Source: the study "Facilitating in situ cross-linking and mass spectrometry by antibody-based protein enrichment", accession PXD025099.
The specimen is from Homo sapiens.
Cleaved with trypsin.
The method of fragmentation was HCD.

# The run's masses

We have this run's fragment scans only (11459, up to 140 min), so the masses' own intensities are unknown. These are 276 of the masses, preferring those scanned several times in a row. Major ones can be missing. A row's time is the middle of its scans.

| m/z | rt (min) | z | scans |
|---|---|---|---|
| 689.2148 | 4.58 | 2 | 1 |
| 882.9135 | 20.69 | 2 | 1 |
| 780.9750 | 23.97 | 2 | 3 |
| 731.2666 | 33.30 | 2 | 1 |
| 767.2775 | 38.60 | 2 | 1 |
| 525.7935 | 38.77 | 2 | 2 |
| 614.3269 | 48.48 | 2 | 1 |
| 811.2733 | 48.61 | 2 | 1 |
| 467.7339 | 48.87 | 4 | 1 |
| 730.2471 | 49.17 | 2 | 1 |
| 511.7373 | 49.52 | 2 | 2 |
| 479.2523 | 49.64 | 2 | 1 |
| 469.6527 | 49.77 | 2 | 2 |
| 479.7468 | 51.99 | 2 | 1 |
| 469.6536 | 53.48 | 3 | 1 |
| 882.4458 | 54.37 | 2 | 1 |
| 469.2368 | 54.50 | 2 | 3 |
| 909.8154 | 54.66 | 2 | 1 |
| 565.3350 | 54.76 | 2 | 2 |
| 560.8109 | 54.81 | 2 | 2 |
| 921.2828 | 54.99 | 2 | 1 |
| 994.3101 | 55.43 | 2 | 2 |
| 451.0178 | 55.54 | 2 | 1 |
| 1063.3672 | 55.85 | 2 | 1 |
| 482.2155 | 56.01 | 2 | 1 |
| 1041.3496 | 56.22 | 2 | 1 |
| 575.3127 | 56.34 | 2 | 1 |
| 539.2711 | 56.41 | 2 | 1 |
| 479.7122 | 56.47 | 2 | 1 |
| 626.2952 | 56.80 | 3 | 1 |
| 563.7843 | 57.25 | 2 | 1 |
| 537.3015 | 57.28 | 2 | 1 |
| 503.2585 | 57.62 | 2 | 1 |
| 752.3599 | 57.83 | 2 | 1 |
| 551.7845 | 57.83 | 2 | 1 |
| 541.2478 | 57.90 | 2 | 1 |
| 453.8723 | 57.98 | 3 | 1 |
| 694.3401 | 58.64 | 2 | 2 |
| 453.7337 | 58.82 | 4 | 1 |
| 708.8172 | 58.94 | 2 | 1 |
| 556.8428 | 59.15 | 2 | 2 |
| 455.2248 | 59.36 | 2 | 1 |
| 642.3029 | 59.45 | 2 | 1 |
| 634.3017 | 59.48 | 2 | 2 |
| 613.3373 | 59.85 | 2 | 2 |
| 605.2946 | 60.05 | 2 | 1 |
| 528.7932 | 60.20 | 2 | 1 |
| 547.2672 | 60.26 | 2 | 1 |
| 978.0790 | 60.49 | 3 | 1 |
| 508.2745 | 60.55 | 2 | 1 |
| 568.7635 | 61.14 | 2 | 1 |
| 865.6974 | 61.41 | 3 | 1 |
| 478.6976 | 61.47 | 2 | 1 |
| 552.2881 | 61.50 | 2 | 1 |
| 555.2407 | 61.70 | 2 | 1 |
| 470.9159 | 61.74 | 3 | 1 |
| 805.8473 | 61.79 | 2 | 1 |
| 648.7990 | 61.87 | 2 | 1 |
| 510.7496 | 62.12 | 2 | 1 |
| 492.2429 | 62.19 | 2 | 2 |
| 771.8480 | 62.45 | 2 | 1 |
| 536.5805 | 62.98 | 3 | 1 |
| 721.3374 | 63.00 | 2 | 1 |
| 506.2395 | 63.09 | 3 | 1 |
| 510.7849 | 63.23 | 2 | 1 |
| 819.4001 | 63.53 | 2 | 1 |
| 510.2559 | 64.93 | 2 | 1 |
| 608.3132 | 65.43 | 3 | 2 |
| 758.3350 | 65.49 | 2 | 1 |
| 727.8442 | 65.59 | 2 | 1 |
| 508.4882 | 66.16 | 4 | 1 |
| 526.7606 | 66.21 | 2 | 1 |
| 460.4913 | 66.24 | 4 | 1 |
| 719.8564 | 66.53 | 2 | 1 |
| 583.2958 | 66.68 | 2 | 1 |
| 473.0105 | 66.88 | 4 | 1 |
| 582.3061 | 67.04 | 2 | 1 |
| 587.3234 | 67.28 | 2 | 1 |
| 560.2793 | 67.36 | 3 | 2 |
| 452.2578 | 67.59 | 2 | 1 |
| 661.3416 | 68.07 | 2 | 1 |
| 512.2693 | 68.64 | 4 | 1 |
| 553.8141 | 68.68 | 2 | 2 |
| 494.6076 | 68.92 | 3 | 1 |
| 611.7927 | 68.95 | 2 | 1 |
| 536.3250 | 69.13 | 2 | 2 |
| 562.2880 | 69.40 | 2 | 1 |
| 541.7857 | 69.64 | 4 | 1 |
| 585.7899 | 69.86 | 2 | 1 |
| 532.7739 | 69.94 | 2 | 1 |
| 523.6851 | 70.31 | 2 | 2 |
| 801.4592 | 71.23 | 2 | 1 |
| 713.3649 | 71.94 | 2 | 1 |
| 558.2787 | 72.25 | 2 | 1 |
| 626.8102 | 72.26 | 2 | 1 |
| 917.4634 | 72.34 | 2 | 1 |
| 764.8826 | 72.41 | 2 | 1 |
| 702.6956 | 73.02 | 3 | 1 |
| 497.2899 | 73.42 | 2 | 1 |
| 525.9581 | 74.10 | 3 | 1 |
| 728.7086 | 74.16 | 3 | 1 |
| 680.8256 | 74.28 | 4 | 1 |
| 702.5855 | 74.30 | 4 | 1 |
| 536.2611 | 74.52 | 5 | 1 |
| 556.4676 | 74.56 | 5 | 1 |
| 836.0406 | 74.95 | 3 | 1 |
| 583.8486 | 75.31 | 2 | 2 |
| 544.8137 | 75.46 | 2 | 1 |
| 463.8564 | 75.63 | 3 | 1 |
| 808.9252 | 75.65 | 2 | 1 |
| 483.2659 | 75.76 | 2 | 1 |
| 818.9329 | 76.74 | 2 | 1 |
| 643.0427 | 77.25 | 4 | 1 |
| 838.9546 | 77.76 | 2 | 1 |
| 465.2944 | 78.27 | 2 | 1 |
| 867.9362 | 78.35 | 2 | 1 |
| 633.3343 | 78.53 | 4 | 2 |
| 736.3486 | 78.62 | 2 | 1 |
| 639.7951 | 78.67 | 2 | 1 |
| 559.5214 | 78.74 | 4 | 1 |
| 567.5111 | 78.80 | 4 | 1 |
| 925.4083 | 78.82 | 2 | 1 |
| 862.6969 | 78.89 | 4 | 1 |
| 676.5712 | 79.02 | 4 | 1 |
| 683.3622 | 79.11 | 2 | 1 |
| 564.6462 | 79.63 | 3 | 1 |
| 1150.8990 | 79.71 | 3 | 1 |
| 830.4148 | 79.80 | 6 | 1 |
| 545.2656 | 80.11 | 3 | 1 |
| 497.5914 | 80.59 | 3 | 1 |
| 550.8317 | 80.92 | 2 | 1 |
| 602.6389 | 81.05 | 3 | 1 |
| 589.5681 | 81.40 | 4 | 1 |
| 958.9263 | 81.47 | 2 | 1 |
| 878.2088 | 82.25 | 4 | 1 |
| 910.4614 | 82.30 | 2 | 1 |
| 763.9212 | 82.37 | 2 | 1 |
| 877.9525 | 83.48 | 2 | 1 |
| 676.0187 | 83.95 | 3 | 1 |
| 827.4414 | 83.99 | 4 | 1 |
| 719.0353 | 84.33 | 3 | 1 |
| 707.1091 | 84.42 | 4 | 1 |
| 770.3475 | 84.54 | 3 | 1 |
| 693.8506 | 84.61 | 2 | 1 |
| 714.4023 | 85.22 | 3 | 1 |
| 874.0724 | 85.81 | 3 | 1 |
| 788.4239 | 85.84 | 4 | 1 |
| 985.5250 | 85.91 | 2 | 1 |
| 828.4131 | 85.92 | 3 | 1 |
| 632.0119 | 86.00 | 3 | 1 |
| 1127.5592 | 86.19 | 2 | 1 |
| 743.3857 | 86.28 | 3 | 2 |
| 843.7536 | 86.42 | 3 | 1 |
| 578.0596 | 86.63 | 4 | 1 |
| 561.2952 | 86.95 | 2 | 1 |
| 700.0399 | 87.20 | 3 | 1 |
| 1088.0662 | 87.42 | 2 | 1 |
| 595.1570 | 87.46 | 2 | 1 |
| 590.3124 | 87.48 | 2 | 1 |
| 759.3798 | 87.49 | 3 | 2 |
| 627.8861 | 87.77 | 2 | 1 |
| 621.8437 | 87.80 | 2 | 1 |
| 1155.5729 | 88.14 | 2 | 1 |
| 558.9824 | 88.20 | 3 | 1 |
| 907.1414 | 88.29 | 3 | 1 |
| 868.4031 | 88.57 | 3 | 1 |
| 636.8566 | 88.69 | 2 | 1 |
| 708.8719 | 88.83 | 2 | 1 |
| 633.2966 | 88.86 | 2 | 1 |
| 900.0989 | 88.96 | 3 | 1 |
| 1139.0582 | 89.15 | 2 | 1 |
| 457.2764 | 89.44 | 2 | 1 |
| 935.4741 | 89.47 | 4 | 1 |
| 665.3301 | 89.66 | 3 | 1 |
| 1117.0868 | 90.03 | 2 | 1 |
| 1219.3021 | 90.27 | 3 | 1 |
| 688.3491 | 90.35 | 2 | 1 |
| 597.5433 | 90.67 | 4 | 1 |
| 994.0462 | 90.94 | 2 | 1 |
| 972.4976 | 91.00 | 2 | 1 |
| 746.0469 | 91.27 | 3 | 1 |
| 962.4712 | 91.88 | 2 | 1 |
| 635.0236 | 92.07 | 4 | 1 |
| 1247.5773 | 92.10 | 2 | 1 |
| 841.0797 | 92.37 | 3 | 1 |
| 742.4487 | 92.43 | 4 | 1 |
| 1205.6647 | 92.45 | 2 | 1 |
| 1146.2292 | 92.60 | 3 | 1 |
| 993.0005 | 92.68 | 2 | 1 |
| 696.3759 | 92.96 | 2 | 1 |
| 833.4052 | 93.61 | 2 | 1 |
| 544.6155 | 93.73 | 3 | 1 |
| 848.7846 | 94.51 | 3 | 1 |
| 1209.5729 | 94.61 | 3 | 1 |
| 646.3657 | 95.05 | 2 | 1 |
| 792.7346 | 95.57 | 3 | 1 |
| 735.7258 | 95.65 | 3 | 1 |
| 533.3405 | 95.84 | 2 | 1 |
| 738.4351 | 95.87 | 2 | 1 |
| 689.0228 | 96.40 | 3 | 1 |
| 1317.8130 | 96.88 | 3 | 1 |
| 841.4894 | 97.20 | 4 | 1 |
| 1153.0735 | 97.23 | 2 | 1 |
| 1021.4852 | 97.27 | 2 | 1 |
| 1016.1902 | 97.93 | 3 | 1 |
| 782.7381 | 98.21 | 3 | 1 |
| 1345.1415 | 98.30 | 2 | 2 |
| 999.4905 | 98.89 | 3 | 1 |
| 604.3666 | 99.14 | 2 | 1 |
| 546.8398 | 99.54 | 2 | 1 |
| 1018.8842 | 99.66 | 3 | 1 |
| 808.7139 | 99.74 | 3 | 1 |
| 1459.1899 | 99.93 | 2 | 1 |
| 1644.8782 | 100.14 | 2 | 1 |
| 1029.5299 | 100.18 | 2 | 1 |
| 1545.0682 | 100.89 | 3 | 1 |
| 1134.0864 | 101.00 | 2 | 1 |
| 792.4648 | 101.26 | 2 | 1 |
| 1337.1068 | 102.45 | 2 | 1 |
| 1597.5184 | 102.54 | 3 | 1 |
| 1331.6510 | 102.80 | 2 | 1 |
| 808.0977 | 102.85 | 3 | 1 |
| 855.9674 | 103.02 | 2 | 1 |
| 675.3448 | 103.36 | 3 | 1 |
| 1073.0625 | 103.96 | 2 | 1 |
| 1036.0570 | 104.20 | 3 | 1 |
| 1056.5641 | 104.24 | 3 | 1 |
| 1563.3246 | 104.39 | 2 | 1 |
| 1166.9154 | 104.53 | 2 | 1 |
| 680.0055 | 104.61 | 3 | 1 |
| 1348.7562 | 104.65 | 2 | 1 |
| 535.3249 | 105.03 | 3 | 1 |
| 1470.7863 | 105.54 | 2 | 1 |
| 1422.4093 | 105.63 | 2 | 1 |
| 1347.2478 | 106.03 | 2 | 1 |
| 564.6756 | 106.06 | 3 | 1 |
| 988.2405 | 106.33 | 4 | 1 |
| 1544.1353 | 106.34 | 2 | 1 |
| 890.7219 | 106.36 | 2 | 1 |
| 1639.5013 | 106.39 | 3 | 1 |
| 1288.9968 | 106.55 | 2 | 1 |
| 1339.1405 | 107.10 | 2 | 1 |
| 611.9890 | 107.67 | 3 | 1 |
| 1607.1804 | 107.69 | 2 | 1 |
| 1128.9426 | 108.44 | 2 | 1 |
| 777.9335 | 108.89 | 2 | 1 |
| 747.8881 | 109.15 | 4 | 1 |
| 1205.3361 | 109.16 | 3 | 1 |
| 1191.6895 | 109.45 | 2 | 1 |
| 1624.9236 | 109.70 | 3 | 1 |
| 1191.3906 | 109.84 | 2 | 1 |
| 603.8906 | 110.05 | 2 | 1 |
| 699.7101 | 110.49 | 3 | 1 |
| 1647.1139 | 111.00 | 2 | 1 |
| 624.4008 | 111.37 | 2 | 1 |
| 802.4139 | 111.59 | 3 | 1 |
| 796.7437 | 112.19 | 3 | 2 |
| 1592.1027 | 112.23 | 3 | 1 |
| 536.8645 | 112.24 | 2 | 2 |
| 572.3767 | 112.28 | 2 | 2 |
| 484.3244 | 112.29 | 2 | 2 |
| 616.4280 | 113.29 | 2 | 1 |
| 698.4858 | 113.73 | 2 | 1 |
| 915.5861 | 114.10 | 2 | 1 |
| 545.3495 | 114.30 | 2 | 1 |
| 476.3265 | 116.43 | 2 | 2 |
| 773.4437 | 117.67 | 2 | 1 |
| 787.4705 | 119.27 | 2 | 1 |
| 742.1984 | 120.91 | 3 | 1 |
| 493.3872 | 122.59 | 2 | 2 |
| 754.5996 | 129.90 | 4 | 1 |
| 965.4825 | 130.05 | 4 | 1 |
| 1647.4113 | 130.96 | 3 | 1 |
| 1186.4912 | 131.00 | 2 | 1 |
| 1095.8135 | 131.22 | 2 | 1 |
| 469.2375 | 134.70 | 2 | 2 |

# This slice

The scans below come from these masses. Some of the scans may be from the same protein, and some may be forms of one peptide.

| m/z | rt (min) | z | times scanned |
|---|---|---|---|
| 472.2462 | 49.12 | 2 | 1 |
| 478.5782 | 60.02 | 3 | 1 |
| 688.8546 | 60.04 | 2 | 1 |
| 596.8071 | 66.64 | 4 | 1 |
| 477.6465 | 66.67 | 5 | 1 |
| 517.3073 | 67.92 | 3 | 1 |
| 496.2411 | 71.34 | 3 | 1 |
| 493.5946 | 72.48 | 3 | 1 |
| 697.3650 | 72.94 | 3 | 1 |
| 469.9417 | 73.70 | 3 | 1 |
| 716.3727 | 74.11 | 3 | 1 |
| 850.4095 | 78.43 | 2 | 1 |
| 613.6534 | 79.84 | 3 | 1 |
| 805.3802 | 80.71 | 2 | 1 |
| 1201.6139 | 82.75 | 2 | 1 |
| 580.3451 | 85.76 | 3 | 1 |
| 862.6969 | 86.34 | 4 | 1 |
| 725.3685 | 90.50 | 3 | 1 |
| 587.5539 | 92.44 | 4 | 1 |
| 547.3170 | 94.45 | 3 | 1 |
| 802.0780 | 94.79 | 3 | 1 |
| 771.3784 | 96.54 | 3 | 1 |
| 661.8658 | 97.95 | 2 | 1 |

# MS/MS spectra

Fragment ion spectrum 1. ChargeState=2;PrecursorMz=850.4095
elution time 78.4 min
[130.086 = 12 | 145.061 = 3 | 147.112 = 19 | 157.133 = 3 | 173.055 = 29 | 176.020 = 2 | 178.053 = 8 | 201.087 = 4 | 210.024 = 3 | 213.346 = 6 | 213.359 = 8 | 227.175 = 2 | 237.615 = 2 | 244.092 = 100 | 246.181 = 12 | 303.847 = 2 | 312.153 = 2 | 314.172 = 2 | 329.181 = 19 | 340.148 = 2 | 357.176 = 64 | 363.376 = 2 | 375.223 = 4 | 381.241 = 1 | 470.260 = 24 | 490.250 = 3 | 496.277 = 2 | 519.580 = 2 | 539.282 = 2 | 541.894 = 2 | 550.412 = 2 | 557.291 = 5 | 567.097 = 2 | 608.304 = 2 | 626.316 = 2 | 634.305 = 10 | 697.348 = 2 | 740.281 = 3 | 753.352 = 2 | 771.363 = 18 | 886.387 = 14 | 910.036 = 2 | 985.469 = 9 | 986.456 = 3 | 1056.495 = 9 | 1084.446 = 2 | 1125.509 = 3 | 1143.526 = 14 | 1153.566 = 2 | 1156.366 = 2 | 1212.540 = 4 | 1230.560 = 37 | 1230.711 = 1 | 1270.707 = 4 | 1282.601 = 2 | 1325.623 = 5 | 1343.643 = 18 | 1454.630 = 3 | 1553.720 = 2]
Annotation: y(1) +K at 147.112, y(2) +V at 246.181, y(3) +E at 375.223, y(4) +D at 490.250, y(6) +GS at 634.305, y(7) +H at 771.363, y(8) +D at 886.387, y(10) +AV at 1056.495, y(11) +S at 1143.526, y(12) +S at 1230.560, y(13) +L at 1343.643, b(1) +(carb)-E at 173.055, b(2) +A at 244.092, b(3) +L at 357.176, b(4) +L at 470.260, b(5) +S at 557.291, b(14) at 1454.630, y(1)-NH3 at 130.086, y(7)-H2O at 753.352, y(11)-H2O at 1125.509, y(12)-H2O at 1212.540, b(5)-H2O at 539.282, b(6)-H2O at 626.316, b(7)-H2O at 697.348, a(1) at 145.061, a(3) at 329.181, int(LL) at 227.175
Suggested sequence: (carb)-EALLSSAVDHGSDEVK
Assignment confidence: fairly confident, 90%
From: T-complex protein 1 subunit beta (CCT2, P78371)

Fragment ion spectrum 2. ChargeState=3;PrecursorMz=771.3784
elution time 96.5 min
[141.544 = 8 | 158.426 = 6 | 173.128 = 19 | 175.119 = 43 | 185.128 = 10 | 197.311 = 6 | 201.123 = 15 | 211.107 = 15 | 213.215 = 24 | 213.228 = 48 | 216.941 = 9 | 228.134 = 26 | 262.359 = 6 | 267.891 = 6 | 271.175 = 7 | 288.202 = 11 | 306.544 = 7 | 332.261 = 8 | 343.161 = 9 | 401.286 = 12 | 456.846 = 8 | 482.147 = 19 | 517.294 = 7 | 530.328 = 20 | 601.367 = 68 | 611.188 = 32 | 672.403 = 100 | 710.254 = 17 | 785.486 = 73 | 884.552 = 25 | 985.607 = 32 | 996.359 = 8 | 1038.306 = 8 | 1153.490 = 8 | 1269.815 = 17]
Annotation: y(1) +R at 175.119, y(2) +L at 288.202, y(3) +L at 401.286, y(4) +E at 530.328, y(5) +A at 601.367, y(6) +A at 672.403, y(7) +L at 785.486, y(8) +V at 884.552, y(9) +T at 985.607, b(2) +VQ at 228.134, b(3) +D at 343.161, b(4) +D(al) at 482.147, b(5) +E at 611.188, b(6) +V at 710.254, y(2)-NH3 at 271.175, b(2)-NH3 at 211.107, int(VT-CO) at 173.128, int(LA) at 185.128, int(VT) at 201.123
Suggested sequence: VQDDEVGDGTTSVTVLAAELLR and an aluminium ion in place of three protons (+23.958 Da), position not fixed by the fragments
Assignment confidence: fairly confident, 90%
From: T-complex protein 1 subunit beta (CCT2, P78371)

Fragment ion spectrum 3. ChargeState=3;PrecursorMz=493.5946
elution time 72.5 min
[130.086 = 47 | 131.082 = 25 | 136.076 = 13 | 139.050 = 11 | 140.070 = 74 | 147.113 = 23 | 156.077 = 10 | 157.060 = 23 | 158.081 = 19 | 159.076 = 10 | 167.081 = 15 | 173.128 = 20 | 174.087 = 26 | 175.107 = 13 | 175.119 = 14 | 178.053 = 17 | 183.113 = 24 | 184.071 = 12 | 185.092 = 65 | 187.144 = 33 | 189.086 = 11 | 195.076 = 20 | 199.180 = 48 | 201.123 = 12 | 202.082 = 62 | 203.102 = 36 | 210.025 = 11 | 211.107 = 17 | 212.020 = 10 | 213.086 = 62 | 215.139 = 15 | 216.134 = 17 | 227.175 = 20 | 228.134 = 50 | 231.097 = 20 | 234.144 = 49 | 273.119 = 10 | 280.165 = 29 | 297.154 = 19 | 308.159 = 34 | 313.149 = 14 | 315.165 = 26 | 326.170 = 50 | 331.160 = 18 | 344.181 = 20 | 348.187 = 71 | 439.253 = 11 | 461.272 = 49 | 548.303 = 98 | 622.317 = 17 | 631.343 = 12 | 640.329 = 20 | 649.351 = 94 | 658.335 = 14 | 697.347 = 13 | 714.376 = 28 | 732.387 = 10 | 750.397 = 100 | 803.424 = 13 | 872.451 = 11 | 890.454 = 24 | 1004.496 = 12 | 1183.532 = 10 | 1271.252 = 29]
Annotation: y(1) +K at 147.113, y(2) +S at 234.144, y(3) +N at 348.187, y(4) +L at 461.272, y(5) +S at 548.303, y(6) +T at 649.351, y(7) +T at 750.397, b(2) +ET at 231.097, b(3) +L at 344.181, b(6) +LNS at 658.335, y(1)-NH3 at 130.086, y(2)-H2O at 216.134, y(3)-NH3 at 331.160, y(6)-H2O at 631.343, y(7)-H2O at 732.387, y(8)-H2O at 803.424, y(9)-H2O at 890.454, y(10)-H2O at 1004.496, b(2)-H2O at 213.086, b(3)-H2O at 326.170, b(4)-H2O at 439.253, b(6)-H2O at 640.329, a(2) at 203.102, int(SA-CO) at 131.082, int(SA) at 159.076, int(SL-CO) at 173.128, int(NS-CO) at 174.087, int(SL-H2O) at 183.113, int(NS-H2O) at 184.071, int(TL-CO) at 187.144, int(TS) at 189.086, int(LL-CO) at 199.180, int(SL) at 201.123, int(NS) at 202.082, int(TL) at 215.139, int(LL) at 227.175, int(LN) at 228.134, int(NSA) at 273.119, int(LNS-H2O) at 297.154, int(LNS) at 315.165
Suggested sequence: ETLLNSATTSLNSK
Assignment confidence: confident, 99%
From: T-complex protein 1 subunit delta (CCT4, P50991)

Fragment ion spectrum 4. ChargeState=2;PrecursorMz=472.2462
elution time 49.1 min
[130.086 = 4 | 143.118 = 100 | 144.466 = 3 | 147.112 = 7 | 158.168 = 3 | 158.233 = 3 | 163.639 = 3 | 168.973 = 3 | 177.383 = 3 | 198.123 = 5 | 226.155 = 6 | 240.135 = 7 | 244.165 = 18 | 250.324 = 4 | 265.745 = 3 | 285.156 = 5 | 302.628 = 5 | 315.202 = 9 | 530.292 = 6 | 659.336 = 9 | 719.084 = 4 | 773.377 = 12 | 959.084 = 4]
Annotation: y(1) +K at 147.112, y(2) +P at 244.165, y(3) +A at 315.202, y(5) +SQ at 530.292, y(7) +EN at 773.377, y(1)-NH3 at 130.086, y(2)-H2O at 226.155, a(2) at 143.118
Suggested sequence: GIENSQAPK
Assignment confidence: fairly confident, 90%
Other contenders: GINESQAPK - doubtful, 5%
From: Inhibitor of Bruton tyrosine kinase (IBTK, Q9P2D0)

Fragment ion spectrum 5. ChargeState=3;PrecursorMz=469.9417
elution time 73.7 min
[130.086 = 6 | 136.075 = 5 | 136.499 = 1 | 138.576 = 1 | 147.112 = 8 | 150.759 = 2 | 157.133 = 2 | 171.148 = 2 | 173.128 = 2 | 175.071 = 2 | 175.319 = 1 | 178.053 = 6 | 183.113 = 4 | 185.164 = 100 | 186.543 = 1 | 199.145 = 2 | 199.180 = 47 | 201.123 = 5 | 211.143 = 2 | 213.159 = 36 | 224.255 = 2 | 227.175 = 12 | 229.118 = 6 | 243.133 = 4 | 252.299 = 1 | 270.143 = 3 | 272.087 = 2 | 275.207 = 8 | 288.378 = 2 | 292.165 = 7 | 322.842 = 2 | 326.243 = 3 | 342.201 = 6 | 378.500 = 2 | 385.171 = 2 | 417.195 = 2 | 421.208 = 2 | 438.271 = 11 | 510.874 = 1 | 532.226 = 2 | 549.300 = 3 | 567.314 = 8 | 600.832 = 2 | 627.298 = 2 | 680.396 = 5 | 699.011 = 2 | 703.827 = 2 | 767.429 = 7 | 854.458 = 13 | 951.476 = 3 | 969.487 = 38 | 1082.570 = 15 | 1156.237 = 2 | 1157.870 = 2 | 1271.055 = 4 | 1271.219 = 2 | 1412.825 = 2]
Annotation: y(1) +K at 147.112, y(2) +K at 275.207, y(3) +Y at 438.271, y(4) +E at 567.314, y(5) +L at 680.396, y(6) +S at 767.429, y(7) +S at 854.458, y(8) +D at 969.487, y(9) +L at 1082.570, b(2) +IV at 213.159, b(3) +L at 326.243, y(1)-NH3 at 130.086, y(4)-H2O at 549.300, y(8)-H2O at 951.476, a(2) at 185.164, int(SL-CO) at 173.128, int(SS) at 175.071, int(SL-H2O) at 183.113, int(LL-CO) at 199.180, int(SL) at 201.123, int(LL) at 227.175, int(LD) at 229.118, int(LE) at 243.133, int(YK) at 292.165, int(LLD) at 342.201, int(SSLE) at 417.195, int(EYK) at 421.208, immonium Y at 136.075
Suggested sequence: IVLLDSSLEYKK
Assignment confidence: confident, 99%
From: T-complex protein 1 subunit gamma (CCT3, P49368)

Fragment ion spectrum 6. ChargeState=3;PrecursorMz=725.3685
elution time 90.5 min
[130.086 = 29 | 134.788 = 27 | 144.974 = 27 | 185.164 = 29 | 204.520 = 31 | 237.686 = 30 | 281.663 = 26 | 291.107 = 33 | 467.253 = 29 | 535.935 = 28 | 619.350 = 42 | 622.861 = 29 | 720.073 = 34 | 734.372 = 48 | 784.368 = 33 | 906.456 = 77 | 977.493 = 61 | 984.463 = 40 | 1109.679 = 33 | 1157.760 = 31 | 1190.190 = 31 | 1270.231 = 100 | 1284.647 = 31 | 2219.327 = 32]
Annotation: y(5) at 619.350, y(6) +D at 734.372, y(8) +TA at 906.456, y(9) +A at 977.493, b(7) at 784.368, y(1)-NH3 at 130.086
Suggested sequence: VPTDEIEAQTLATADLDLMK
Assignment confidence: fairly confident, 90%
From: Anion exchange protein 2 (SLC4A2, P04920)

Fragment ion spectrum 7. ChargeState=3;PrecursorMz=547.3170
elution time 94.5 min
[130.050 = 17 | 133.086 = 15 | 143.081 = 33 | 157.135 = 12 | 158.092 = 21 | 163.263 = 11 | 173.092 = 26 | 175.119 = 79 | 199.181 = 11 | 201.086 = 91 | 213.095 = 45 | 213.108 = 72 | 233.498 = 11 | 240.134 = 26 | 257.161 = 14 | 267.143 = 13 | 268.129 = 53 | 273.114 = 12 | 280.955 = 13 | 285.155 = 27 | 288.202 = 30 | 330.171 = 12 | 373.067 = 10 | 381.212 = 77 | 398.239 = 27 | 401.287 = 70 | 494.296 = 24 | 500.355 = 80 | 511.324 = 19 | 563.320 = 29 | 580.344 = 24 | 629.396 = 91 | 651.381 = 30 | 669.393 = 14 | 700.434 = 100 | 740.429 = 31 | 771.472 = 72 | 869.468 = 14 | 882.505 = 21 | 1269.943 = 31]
Annotation: y(1) +R at 175.119, y(2) +L at 288.202, y(3) +I at 401.287, y(4) +V at 500.355, y(5) +E at 629.396, y(6) +A at 700.434, y(7) +A at 771.472, b(2) +(cam)-QV at 285.155, b(3) +L at 398.239, b(4) +L at 511.324, b(6) +SA at 669.393, b(7) +A at 740.429, b(8) +E at 869.468, y(8)-H2O at 882.505, b(2)-H2O at 267.143, b(2)-NH3 at 268.129, b(3)-NH3 at 381.212, b(4)-NH3 at 494.296, b(5)-H2O at 580.344, b(6)-H2O at 651.381, a(1) at 158.092, a(2) at 257.161, int(AA) at 143.081, int(AE-CO) at 173.092, int(AE) at 201.086
Suggested sequence: (cam)-QVLLSAAEAAEVILR
Assignment confidence: doubtful, 35%
From: T-complex protein 1 subunit beta (CCT2, P78371), if the peptide is right

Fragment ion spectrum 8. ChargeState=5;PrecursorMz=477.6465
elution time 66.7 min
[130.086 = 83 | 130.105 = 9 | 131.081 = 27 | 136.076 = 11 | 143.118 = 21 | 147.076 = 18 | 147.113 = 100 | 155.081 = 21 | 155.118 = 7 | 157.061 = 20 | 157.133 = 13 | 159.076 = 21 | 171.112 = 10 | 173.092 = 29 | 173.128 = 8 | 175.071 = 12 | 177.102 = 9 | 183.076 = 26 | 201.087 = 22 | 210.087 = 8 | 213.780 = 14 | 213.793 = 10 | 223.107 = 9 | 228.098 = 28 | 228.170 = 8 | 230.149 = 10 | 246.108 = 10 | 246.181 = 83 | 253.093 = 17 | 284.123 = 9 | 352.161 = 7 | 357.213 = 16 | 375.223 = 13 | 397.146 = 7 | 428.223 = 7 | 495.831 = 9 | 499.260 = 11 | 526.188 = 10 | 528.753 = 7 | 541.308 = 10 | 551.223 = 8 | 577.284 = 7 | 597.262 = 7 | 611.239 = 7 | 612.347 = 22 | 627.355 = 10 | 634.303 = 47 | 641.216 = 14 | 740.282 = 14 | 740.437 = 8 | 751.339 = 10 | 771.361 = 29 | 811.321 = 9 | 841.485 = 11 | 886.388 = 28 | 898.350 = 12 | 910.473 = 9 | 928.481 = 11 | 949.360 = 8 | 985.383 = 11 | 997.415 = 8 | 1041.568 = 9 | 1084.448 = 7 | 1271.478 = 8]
Against scan 1, the neutral mass is about 684.39 Da heavier. Shared peaks include scan 1's y(1), y(2), y(3), y(6), y(7) and y(8). Shifted by that mass: scan 1's b(2) to 928.481 (b(9) here), b(3) to 1041.568 (b(10) here).
Annotation: y(1) +K at 147.113, y(2) +V at 246.181, y(3) +E at 375.223, y(5) +SD at 577.284, y(6) +G at 634.303, y(7) +H at 771.361, y(8) +D at 886.388, y(10)++ +AV at 528.753, b(2) +EA at 201.087, b(9) at 928.481, b(10) +L at 1041.568, y(1)-NH3 at 130.086, y(2)-H2O at 228.170, y(3)-H2O at 357.213, b(2)-H2O at 183.076, b(3)-H2O at 284.123, b(9)-H2O at 910.473, a(2) at 173.092, int(SA-CO) at 131.081, int(AV-CO) at 143.118, int(SS-CO) at 147.076, int(SS-H2O) at 157.061, int(SA) at 159.076, int(AV) at 171.112, int(SS) at 175.071, int(SSA-H2O) at 228.098, int(TK) at 230.149, int(SSA) at 246.108, int(DH) at 253.093, int(VDH) at 352.161, int(DHGS) at 397.146, int(AARE) at 428.223
Suggested sequence: EATKAAREALLSSAVDHGSDEVK
Assignment confidence: confident, 99%
From: T-complex protein 1 subunit beta (CCT2, P78371)

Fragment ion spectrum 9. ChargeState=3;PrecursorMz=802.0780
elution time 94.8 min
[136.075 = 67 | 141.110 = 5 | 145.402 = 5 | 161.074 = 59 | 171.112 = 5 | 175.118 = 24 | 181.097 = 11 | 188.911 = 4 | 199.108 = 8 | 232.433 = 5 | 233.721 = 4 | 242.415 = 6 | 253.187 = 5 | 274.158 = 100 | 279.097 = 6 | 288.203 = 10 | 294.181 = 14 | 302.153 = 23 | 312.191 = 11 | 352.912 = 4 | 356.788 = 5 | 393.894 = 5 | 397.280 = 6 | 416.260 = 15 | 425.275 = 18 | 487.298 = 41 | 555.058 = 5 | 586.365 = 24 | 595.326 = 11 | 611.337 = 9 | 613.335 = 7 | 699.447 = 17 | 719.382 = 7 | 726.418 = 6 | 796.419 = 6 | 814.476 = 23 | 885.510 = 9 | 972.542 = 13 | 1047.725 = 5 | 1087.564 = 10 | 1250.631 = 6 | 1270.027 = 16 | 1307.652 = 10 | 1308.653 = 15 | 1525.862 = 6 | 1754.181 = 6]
Annotation: y(1) +R at 175.118, y(2) +L at 288.203, y(3) +Q at 416.260, y(4) +A at 487.298, y(5) +V at 586.365, y(6) +L at 699.447, y(7) +D at 814.476, y(8) +A at 885.510, y(9) +S at 972.542, y(10) +D at 1087.564, y(11) +Y at 1250.631, y(12) +G at 1307.652, b(2) +(cam)-ML at 302.153, b(5) +PTI at 613.335, b(6) +I at 726.418, b(5)-H2O at 595.326, a(1) at 161.074, a(2) at 274.158, int(VA) at 171.112, int(PT-H2O) at 181.097, int(PT) at 199.108, int(YD) at 279.097, int(LPT-H2O) at 294.181, int(LPT) at 312.191, int(LPTI) at 425.275, int(PTIIAD) at 611.337, immonium Y at 136.075, y(12) iso1 at 1308.653
Suggested sequence: (cam)-MLPTIIADNAGYDSADLVAQLR
Assignment confidence: leaning, 70%
From: T-complex protein 1 subunit beta (CCT2, P78371), if the peptide is right

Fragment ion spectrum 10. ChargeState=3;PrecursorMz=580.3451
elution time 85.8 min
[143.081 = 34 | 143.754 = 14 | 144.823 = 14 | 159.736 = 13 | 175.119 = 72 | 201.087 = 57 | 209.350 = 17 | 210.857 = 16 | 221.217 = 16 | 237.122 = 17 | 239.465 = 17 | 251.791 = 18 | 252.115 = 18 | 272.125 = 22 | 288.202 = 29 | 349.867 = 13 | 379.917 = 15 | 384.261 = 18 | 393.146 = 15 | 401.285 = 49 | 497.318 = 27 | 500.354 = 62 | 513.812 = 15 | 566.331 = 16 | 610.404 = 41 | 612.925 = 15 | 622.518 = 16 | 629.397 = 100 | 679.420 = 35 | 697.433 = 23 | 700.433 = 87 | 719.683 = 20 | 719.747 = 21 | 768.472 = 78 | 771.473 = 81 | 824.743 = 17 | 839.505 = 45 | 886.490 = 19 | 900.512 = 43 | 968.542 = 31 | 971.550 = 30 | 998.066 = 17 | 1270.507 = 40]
Annotation: y(1) +R at 175.119, y(2) +L at 288.202, y(3) +I at 401.285, y(4) +V at 500.354, y(5) +E at 629.397, y(6) +A at 700.433, y(7) +A at 771.473, y(8) +E at 900.512, y(9) +A at 971.550, b(4) at 497.318, b(5) +L at 610.404, b(6) +S at 697.433, b(7) +A at 768.472, b(8) +A at 839.505, b(9) +E at 968.542, y(3)-NH3 at 384.261, b(6)-H2O at 679.420, int(AA) at 143.081, int(AE) at 201.087, int(AAE) at 272.125
Suggested sequence: RQVLLSAAEAAEVILR
Assignment confidence: confident, 99%
From: T-complex protein 1 subunit beta (CCT2, P78371)

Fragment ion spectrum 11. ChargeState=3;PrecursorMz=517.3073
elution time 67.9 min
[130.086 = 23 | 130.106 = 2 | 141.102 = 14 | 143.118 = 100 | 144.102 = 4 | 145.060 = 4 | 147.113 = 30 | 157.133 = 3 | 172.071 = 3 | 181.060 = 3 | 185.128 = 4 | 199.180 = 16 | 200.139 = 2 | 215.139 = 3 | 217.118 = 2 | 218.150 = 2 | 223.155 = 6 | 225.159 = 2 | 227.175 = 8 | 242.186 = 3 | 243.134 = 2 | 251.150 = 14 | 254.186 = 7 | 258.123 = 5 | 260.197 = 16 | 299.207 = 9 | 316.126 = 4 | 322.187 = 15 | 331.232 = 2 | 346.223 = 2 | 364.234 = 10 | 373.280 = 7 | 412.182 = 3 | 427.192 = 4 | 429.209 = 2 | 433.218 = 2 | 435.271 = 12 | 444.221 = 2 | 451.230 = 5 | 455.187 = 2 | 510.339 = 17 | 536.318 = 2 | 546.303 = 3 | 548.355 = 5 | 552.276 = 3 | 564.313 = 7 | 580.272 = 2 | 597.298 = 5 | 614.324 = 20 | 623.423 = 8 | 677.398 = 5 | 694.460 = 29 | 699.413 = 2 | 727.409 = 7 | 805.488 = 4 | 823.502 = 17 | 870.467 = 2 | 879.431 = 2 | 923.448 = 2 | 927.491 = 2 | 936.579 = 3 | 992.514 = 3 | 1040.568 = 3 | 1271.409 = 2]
Annotation: y(1) +K at 147.113, y(2) +I at 260.197, y(3) +I at 373.280, y(4) +H at 510.339, y(5) +I at 623.423, y(6) +A at 694.460, y(7) +E at 823.502, y(8) +L at 936.579, b(2) +(cam)-LK at 299.207, b(6) at 614.324, b(7) +L at 727.409, b(9) +EA at 927.491, b(10) +I at 1040.568, y(1)-NH3 at 130.086, y(2)-H2O at 242.186, y(7)-H2O at 805.488, b(2)-H2O++ at 141.102, b(6)-NH3 at 597.298, a(1) at 143.118, a(7) at 699.413, int(GS) at 145.060, int(AI-CO) at 157.133, int(GN) at 172.071, int(AI) at 185.128, int(II-CO) at 199.180, int(LE-CO) at 215.139, int(IH-CO) at 223.155, int(II) at 227.175, int(LE) at 243.134, int(IH) at 251.150, int(GSGN) at 316.126, int(AIH) at 322.187, int(IHI) at 364.234, int(AIHI) at 435.271, int(EAIH) at 451.230
Suggested sequence: (cam)-LKGSGNLEAIHIIK
Assignment confidence: leaning, 65%
From: T-complex protein 1 subunit beta (CCT2, P78371), if the peptide is right

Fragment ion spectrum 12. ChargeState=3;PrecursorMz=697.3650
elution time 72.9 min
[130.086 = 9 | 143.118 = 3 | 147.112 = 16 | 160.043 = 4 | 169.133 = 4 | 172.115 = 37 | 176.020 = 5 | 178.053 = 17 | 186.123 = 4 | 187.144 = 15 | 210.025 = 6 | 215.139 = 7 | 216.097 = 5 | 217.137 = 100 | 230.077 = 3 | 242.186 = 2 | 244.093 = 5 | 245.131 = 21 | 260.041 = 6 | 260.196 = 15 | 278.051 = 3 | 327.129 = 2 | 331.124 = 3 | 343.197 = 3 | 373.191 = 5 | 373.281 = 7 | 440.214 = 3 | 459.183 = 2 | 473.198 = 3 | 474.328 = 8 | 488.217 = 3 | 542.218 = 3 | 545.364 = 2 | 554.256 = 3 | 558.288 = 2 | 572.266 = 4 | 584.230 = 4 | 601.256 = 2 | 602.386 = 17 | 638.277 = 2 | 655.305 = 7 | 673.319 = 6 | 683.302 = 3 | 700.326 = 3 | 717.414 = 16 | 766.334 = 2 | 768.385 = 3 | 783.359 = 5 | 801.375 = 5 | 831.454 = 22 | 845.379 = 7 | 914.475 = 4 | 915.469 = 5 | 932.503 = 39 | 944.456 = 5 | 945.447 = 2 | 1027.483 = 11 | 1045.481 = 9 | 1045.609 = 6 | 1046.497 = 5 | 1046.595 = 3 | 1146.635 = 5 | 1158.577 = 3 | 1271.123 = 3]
Annotation: y(1) +K at 147.112, y(2) +L at 260.196, y(3) +I at 373.281, y(3)++ at 187.144, y(4) +T at 474.328, y(5) +A at 545.364, y(6) +G at 602.386, y(7) +D at 717.414, y(8) +N at 831.454, y(9) +T at 932.503, y(11) +TI at 1146.635, b(2) +MI at 245.131, b(3) +Q at 373.191, b(4) +D at 488.217, b(8) at 845.379, b(9) +V at 944.456, b(11) +TI at 1158.577, y(1)-NH3 at 130.086, y(2)-H2O at 242.186, y(9)-NH3 at 915.469, y(18)-H2O++ at 914.475, b(10)-H2O at 1027.483, a(2) at 217.137, int(GK) at 186.123, int(TI) at 215.139, int(TN) at 216.097, int(ND) at 230.077, int(QD) at 244.093, int(TND) at 331.124, int(GATI) at 343.197
Suggested sequence: MIQDGKGDVTITNDGATILK
Assignment confidence: confident, 99%
From: T-complex protein 1 subunit delta (CCT4, P50991)

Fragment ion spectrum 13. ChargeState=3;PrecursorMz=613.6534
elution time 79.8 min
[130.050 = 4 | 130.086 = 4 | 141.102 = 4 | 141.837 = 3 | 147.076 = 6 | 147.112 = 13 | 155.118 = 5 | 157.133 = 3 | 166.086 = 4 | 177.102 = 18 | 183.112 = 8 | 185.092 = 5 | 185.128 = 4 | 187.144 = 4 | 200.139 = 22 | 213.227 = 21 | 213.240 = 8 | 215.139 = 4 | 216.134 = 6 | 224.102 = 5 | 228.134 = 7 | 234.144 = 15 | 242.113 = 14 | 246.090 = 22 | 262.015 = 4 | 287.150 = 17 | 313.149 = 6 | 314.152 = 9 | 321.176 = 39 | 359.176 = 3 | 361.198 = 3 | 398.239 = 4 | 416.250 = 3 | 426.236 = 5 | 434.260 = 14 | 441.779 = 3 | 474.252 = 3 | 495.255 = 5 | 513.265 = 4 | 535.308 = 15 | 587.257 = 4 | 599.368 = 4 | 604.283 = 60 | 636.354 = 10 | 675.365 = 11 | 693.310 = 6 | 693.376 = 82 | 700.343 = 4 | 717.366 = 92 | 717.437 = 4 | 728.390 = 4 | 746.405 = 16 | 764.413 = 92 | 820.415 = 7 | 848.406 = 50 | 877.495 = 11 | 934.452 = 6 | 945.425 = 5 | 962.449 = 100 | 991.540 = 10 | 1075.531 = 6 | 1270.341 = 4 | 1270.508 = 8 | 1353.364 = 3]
Annotation: y(1) +K at 147.112, y(2) +S at 234.144, y(3) +S at 321.176, y(4) +L at 434.260, y(5) +T at 535.308, y(6) +T at 636.354, y(7) +G at 693.376, y(8) +A at 764.413, y(9) +I at 877.495, y(10) +N at 991.540, b(2) +(cam)-FR at 361.198, b(4) +QD at 604.283, b(5) +L at 717.366, b(6) +M at 848.406, b(7) +N at 962.449, b(8) +I at 1075.531, y(1)-NH3 at 130.086, y(2)-H2O at 216.134, y(4)-H2O at 416.250, y(7)-H2O at 675.365, y(8)-H2O at 746.405, b(4)-NH3 at 587.257, b(5)-NH3 at 700.343, b(7)-NH3 at 945.425, a(1) at 177.102, a(6) at 820.415, a(7) at 934.452, int(IA-CO) at 157.133, int(IA) at 185.128, int(TL-CO) at 187.144, int(NI-CO) at 200.139, int(TL) at 215.139, int(NI) at 228.134, int(MN) at 246.090, int(LMN) at 359.176
Suggested sequence: (cam)-FRQDLMNIAGTTLSSK
Assignment confidence: leaning, 75%
From: T-complex protein 1 subunit beta (CCT2, P78371), if the peptide is right

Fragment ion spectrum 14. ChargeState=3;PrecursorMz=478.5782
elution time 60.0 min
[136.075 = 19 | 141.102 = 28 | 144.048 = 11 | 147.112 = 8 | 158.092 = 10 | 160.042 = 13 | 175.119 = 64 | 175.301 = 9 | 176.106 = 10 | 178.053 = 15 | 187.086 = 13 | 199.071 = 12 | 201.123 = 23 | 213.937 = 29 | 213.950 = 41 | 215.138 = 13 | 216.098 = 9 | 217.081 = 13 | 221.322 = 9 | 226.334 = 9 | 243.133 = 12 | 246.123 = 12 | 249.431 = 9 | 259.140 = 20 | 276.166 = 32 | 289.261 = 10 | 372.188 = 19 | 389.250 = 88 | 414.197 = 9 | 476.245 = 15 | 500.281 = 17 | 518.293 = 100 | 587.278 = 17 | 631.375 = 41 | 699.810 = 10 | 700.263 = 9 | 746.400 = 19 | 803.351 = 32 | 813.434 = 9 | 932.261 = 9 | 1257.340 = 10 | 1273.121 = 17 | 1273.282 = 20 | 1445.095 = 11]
Annotation: y(1) +R at 175.119, y(2) +T at 276.166, y(3) +I at 389.250, y(4) +E at 518.293, y(5) +I at 631.375, y(6) +D at 746.400, b(3) +(cam)-KGE at 372.188, b(5) +SQ at 587.278, b(7) +TD at 803.351, y(1)-NH3 at 158.092, y(2)-NH3 at 259.140, y(4)-H2O at 500.281, int(ES-H2O) at 199.071, int(IT) at 215.138, int(SQ) at 216.098, int(ES) at 217.081, int(IE) at 243.133
Suggested sequence: (cam)-KGESQTDIEITR
Assignment confidence: leaning, 70%
From: T-complex protein 1 subunit gamma (CCT3, P49368), if the peptide is right

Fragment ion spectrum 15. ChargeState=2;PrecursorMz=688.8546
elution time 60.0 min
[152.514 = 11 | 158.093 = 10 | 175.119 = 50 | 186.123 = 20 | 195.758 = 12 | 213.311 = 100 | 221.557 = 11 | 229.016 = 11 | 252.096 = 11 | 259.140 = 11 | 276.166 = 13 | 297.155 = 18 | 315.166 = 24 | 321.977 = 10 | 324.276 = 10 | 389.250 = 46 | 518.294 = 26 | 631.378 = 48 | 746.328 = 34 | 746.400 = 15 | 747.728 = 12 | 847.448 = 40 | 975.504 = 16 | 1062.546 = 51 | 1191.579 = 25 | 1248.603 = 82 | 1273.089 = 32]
Annotation: y(1) +R at 175.119, y(2) +T at 276.166, y(3) +I at 389.250, y(4) +E at 518.294, y(5) +I at 631.378, y(6) +D at 746.400, y(7) +T at 847.448, y(8) +Q at 975.504, y(9) +S at 1062.546, y(10) +E at 1191.579, y(11) +G at 1248.603, b(2) +KG at 186.123, b(3) +E at 315.166, b(7) at 746.328, y(1)-NH3 at 158.093, y(2)-NH3 at 259.140, b(3)-H2O at 297.155
Suggested sequence: KGESQTDIEITR
Assignment confidence: confident, 99%
From: T-complex protein 1 subunit gamma (CCT3, P49368)

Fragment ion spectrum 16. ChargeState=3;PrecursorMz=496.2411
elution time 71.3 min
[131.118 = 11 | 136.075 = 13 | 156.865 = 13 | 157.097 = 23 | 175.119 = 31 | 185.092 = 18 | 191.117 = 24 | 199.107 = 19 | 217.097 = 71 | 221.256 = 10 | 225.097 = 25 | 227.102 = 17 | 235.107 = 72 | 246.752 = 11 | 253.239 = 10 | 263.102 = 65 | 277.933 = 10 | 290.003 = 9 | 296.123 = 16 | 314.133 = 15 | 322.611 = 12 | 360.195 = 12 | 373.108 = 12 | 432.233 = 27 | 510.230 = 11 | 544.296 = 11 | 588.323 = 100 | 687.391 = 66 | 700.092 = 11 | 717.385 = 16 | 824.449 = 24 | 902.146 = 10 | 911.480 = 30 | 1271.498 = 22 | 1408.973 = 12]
Annotation: y(1) +R at 175.119, y(3) +AW at 432.233, y(5) +GV at 588.323, y(6) +V at 687.391, y(7) +H at 824.449, y(8) +S at 911.480, b(2) +FD at 263.102, a(2) at 235.107, int(VG) at 157.097, int(SP) at 185.092, int(PE-CO) at 199.107, int(SH) at 225.097, int(PE) at 227.102, int(SPE-H2O) at 296.123, int(SPE) at 314.133
Suggested sequence: FDSPESHVGVAWR
Assignment confidence: confident, 99%
From: Cystathionine beta-synthase (CBS, P35520)

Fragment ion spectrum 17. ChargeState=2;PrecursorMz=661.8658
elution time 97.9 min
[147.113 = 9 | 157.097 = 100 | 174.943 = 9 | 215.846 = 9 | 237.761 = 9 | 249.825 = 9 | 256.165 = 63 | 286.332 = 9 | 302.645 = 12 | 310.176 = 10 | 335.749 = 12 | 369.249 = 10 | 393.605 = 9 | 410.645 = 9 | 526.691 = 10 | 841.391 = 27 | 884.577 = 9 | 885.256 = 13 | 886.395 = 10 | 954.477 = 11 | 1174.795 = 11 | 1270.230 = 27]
Annotation: y(1) +K at 147.113, y(2) +Y at 310.176, y(7) at 841.391, y(8) +L at 954.477, b(1) +(carb)-I at 157.097, b(2) +V at 256.165, b(3) +L at 369.249
Suggested sequence: (carb)-IVLLDSSLEYK
Assignment confidence: fairly confident, 90%
From: T-complex protein 1 subunit gamma (CCT3, P49368)

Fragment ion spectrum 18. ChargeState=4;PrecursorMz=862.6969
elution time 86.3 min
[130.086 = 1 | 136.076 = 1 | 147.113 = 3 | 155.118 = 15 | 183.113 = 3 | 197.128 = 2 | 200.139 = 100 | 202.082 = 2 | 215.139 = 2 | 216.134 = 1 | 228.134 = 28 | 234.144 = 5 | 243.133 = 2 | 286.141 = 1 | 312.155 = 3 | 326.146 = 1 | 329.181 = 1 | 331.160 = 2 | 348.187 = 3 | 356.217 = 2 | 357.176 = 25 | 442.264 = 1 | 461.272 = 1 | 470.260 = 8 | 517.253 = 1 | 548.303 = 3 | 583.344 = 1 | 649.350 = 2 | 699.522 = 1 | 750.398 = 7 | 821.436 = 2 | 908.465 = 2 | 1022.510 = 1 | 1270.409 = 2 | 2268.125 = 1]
Annotation: y(1) +K at 147.113, y(2) +S at 234.144, y(3) +N at 348.187, y(4) +L at 461.272, y(5) +S at 548.303, y(6) +T at 649.350, y(7) +T at 750.398, y(8) +A at 821.436, y(9) +S at 908.465, y(10) +N at 1022.510, b(2) +(cam)-GI at 228.134, b(3) +E at 357.176, b(4) +I at 470.260, b(5) +L at 583.344, y(1)-NH3 at 130.086, y(2)-H2O at 216.134, y(3)-NH3 at 331.160, a(2) at 200.139, a(3) at 329.181, a(4) at 442.264, int(PV) at 197.128, int(NS) at 202.082, int(LT) at 215.139, int(IE) at 243.133, int(IEI) at 356.217
Suggested sequence: (cam)-GIEILTDMSRPVELSDRETLLNSATTSLNSK
Assignment confidence: tentative, 40%
From: T-complex protein 1 subunit delta (CCT4, P50991), if the peptide is right

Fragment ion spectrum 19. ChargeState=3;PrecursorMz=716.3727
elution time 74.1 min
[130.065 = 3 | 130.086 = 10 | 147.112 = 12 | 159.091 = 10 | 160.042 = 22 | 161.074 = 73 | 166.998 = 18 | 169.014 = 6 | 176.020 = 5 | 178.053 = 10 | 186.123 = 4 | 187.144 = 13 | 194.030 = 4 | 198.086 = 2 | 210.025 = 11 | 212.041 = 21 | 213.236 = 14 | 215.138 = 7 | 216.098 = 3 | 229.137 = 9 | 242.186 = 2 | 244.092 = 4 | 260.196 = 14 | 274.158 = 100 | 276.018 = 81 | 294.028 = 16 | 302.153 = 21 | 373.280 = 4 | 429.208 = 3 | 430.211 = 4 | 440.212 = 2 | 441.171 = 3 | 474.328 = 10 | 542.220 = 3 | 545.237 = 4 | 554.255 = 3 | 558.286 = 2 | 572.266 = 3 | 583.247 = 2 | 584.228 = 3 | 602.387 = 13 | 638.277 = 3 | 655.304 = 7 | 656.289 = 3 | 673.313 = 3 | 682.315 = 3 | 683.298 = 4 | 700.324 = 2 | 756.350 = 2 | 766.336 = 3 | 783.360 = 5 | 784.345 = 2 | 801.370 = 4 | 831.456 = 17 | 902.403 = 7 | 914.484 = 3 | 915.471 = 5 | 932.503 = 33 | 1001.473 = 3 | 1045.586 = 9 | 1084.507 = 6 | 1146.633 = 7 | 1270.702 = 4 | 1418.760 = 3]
Relative to scan 12, the neutral mass is about 57.02 Da heavier. The peaks in common include that scan's y(2), y(3), y(3)++, y(4), y(6), y(8), y(9) and y(11). Moved by the same mass: that scan's b(2) to 302.153, b(3) to 430.211, b(4) to 545.237, b(8) to 902.403, b(9) to 1001.473.
Annotation: y(1) +K at 147.112, y(2) +L at 260.196, y(3) +I at 373.280, y(3)++ at 187.144, y(4) +T at 474.328, y(6) +GA at 602.387, y(8) +ND at 831.456, y(9) +T at 932.503, y(10) +I at 1045.586, y(11) +T at 1146.633, b(2) +(cam)-MI at 302.153, b(3) +Q at 430.211, b(4) +D at 545.237, b(8) at 902.403, b(9) +V at 1001.473, y(1)-NH3 at 130.086, y(2)-H2O at 242.186, y(9)-H2O at 914.484, y(9)-NH3 at 915.471, b(10)-H2O at 1084.507, a(1) at 161.074, a(2) at 274.158, int(GK) at 186.123, int(TN-H2O) at 198.086, int(TI) at 215.138, int(TN) at 216.098, int(QD) at 244.092, int(QDGK) at 429.208
Suggested sequence: (cam)-MIQDGKGDVTITNDGATILK
Assignment confidence: leaning, 75%
From: T-complex protein 1 subunit delta (CCT4, P50991), if the peptide is right

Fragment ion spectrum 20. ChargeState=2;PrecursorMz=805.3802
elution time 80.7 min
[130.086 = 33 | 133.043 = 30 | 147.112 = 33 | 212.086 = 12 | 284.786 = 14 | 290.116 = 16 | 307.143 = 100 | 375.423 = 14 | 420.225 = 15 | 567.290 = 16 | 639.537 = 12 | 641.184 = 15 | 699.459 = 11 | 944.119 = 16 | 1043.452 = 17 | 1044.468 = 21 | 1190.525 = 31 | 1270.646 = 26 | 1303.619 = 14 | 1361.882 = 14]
Annotation: y(1) +K at 147.112, y(2) +C(cam) at 307.143, y(3) +I at 420.225, y(4) +F at 567.290, b(8) at 1043.452, b(9) +F at 1190.525, b(10) +I at 1303.619, y(1)-NH3 at 130.086, y(2)-NH3 at 290.116, immonium C(cam) at 133.043
Suggested sequence: (carb)-DIEREDIEFIC(cam)K
Assignment confidence: doubtful, 35%
From: T-complex protein 1 subunit delta (CCT4, P50991), if the peptide is right

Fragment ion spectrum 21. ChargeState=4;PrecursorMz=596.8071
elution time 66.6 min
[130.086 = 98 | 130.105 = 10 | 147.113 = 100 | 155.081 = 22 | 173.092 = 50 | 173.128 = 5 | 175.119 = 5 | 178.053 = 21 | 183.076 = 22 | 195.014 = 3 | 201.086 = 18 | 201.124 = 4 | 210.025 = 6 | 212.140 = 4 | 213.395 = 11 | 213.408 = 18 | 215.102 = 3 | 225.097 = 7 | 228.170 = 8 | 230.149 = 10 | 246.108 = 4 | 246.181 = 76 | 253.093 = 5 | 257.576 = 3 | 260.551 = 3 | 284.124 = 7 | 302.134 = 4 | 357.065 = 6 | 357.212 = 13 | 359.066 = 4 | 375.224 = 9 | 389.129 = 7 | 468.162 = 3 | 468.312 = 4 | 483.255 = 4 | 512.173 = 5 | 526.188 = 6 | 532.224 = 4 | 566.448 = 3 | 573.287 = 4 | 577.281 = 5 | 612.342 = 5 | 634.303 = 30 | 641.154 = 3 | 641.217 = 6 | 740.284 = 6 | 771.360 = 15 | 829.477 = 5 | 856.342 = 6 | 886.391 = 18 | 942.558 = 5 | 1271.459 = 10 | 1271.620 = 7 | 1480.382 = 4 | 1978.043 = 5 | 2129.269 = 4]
Same neutral mass as scan 8, at another charge and at about the same time. Shared peaks include scan 8's b(2), y(1), y(2), y(3), y(5), y(6), y(7) and y(8).
Annotation: y(1) +K at 147.113, y(2) +V at 246.181, y(3) +E at 375.224, y(5) +SD at 577.281, y(6) +G at 634.303, y(7) +H at 771.360, y(8) +D at 886.391, b(2) +EA at 201.086, b(3) +T at 302.134, y(1)-NH3 at 130.086, y(2)-H2O at 228.170, y(3)-H2O at 357.212, b(2)-H2O at 183.076, b(3)-H2O at 284.124, b(5)-H2O at 483.255, b(12)-H2O++ at 612.342, a(2) at 173.092, int(LS-CO) at 173.128, int(LS) at 201.124, int(TK-H2O) at 212.140, int(VD) at 215.102, int(DH-CO) at 225.097, int(TK) at 230.149, int(SSA) at 246.108, int(DH) at 253.093, int(GSDE) at 389.129
Suggested sequence: EATKAAREALLSSAVDHGSDEVK
Assignment confidence: fairly confident, 90%
From: T-complex protein 1 subunit beta (CCT2, P78371)

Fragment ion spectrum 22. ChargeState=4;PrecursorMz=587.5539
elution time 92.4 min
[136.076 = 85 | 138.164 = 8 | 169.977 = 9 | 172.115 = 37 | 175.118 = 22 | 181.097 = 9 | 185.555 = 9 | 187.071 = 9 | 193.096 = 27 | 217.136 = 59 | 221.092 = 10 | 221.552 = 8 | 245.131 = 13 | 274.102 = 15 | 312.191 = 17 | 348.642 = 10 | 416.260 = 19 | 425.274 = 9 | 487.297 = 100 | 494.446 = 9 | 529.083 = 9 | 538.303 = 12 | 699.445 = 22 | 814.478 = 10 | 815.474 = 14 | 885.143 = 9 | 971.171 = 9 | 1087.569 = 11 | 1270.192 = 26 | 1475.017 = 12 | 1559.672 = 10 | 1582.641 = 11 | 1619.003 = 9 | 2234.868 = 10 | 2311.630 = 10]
Annotation: y(1) +R at 175.118, y(3) +QL at 416.260, y(4) +A at 487.297, y(6) +LV at 699.445, y(7) +D at 814.478, y(10) +DSA at 1087.569, b(2) +ML at 245.131, b(5)-H2O at 538.303, a(2) at 217.136, int(AD) at 187.071, int(GY-CO) at 193.096, int(GY) at 221.092, int(DSA) at 274.102, int(LPT) at 312.191, int(LPTI) at 425.274, immonium Y at 136.076
Suggested sequence: MLPTIIADNAGYDSADLVAQLR
Assignment confidence: fairly confident, 90%
From: T-complex protein 1 subunit beta (CCT2, P78371)

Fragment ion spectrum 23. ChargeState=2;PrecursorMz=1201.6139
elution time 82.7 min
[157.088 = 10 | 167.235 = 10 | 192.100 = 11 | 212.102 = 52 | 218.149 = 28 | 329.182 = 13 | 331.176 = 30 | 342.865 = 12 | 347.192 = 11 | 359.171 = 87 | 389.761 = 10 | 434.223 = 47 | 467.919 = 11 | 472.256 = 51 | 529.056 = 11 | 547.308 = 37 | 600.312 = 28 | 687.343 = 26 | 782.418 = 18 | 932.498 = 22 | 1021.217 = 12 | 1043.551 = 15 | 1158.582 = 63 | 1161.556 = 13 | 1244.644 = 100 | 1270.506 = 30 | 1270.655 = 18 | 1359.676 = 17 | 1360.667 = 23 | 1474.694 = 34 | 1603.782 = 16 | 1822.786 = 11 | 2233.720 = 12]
Annotation: y(4) at 472.256, y(9) at 1043.551, y(10) +D at 1158.582, b(13) at 1244.644, b(14) +D at 1359.676, b(15) +D at 1474.694
Suggested sequence: (pyro)-QLTPLPPSAPTSADDNIKTPAER
Assignment confidence: tentative, 60%
From: Nuclear pore complex-interacting protein family member B11 (NPIPB11, E5RHQ5), if the peptide is right

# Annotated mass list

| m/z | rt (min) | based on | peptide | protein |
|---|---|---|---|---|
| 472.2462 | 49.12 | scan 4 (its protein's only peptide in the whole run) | GIENSQAPK | IBTK (rests on one peptide) |
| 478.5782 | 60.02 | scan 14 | (cam)-KGESQTDIEITR (uncertain) | CCT3, if the peptide is right |
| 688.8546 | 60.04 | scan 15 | KGESQTDIEITR | CCT3 |
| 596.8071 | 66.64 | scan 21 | EATKAAREALLSSAVDHGSDEVK | CCT2 |
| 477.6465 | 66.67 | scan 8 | EATKAAREALLSSAVDHGSDEVK | CCT2 |
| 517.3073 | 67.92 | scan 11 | (cam)-LKGSGNLEAIHIIK (uncertain) | CCT2, if the peptide is right |
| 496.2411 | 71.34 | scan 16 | FDSPESHVGVAWR | CBS |
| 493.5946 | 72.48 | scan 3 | ETLLNSATTSLNSK | CCT4 |
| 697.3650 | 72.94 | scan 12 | MIQDGKGDVTITNDGATILK | CCT4 |
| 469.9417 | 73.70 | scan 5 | IVLLDSSLEYKK | CCT3 |
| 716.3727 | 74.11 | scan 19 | (cam)-MIQDGKGDVTITNDGATILK (uncertain) | CCT4, if the peptide is right |
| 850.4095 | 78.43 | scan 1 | (carb)-EALLSSAVDHGSDEVK | CCT2 |
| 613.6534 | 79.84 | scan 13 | (cam)-FRQDLMNIAGTTLSSK (uncertain) | CCT2, if the peptide is right |
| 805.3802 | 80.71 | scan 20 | (carb)-DIEREDIEFIC(cam)K (only a guess) | CCT4, if the peptide is right |
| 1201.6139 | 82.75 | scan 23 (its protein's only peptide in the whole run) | (pyro)-QLTPLPPSAPTSADDNIKTPAER (uncertain) | NPIPB11, if the peptide is right (rests on one peptide) |
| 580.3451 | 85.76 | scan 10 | RQVLLSAAEAAEVILR | CCT2 |
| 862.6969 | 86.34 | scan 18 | (cam)-GIEILTDMSRPVELSDRETLLNSATTSLNSK (only a guess) | CCT4, if the peptide is right |
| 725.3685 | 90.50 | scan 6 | VPTDEIEAQTLATADLDLMK | SLC4A2 |
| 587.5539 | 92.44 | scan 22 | MLPTIIADNAGYDSADLVAQLR | CCT2 |
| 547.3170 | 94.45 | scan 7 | (cam)-QVLLSAAEAAEVILR (only a guess) | CCT2, if the peptide is right |
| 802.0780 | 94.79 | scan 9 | (cam)-MLPTIIADNAGYDSADLVAQLR (uncertain) | CCT2, if the peptide is right |
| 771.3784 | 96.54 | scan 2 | VQDDEVGDGTTSVTVLAAELLR with an aluminium ion in place of three protons (+23.958 Da); the site is not settled | CCT2 |
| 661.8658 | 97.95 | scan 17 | (carb)-IVLLDSSLEYK | CCT3 |

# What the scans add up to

- Scans 1, 2, 8, 10, 21 and 22: 5 peptides of T-complex protein 1 subunit beta (CCT2, P78371). These scans cover residues 90-111, 132-154, 445-466 and 501-516 of its 535 residues. Scans 7, 9, 11 and 13 may belong here too.
- Scans 3 and 12: 2 peptides of T-complex protein 1 subunit delta (CCT4, P50991). These scans cover residues 60-79 and 161-174 of its 539 residues. Scans 18, 19 and 20 may belong here too.
- Scans 5, 15 and 17: 3 peptides of T-complex protein 1 subunit gamma (CCT3, P49368). These scans cover residues 238-260 of its 545 residues. Scan 14 may belong here too.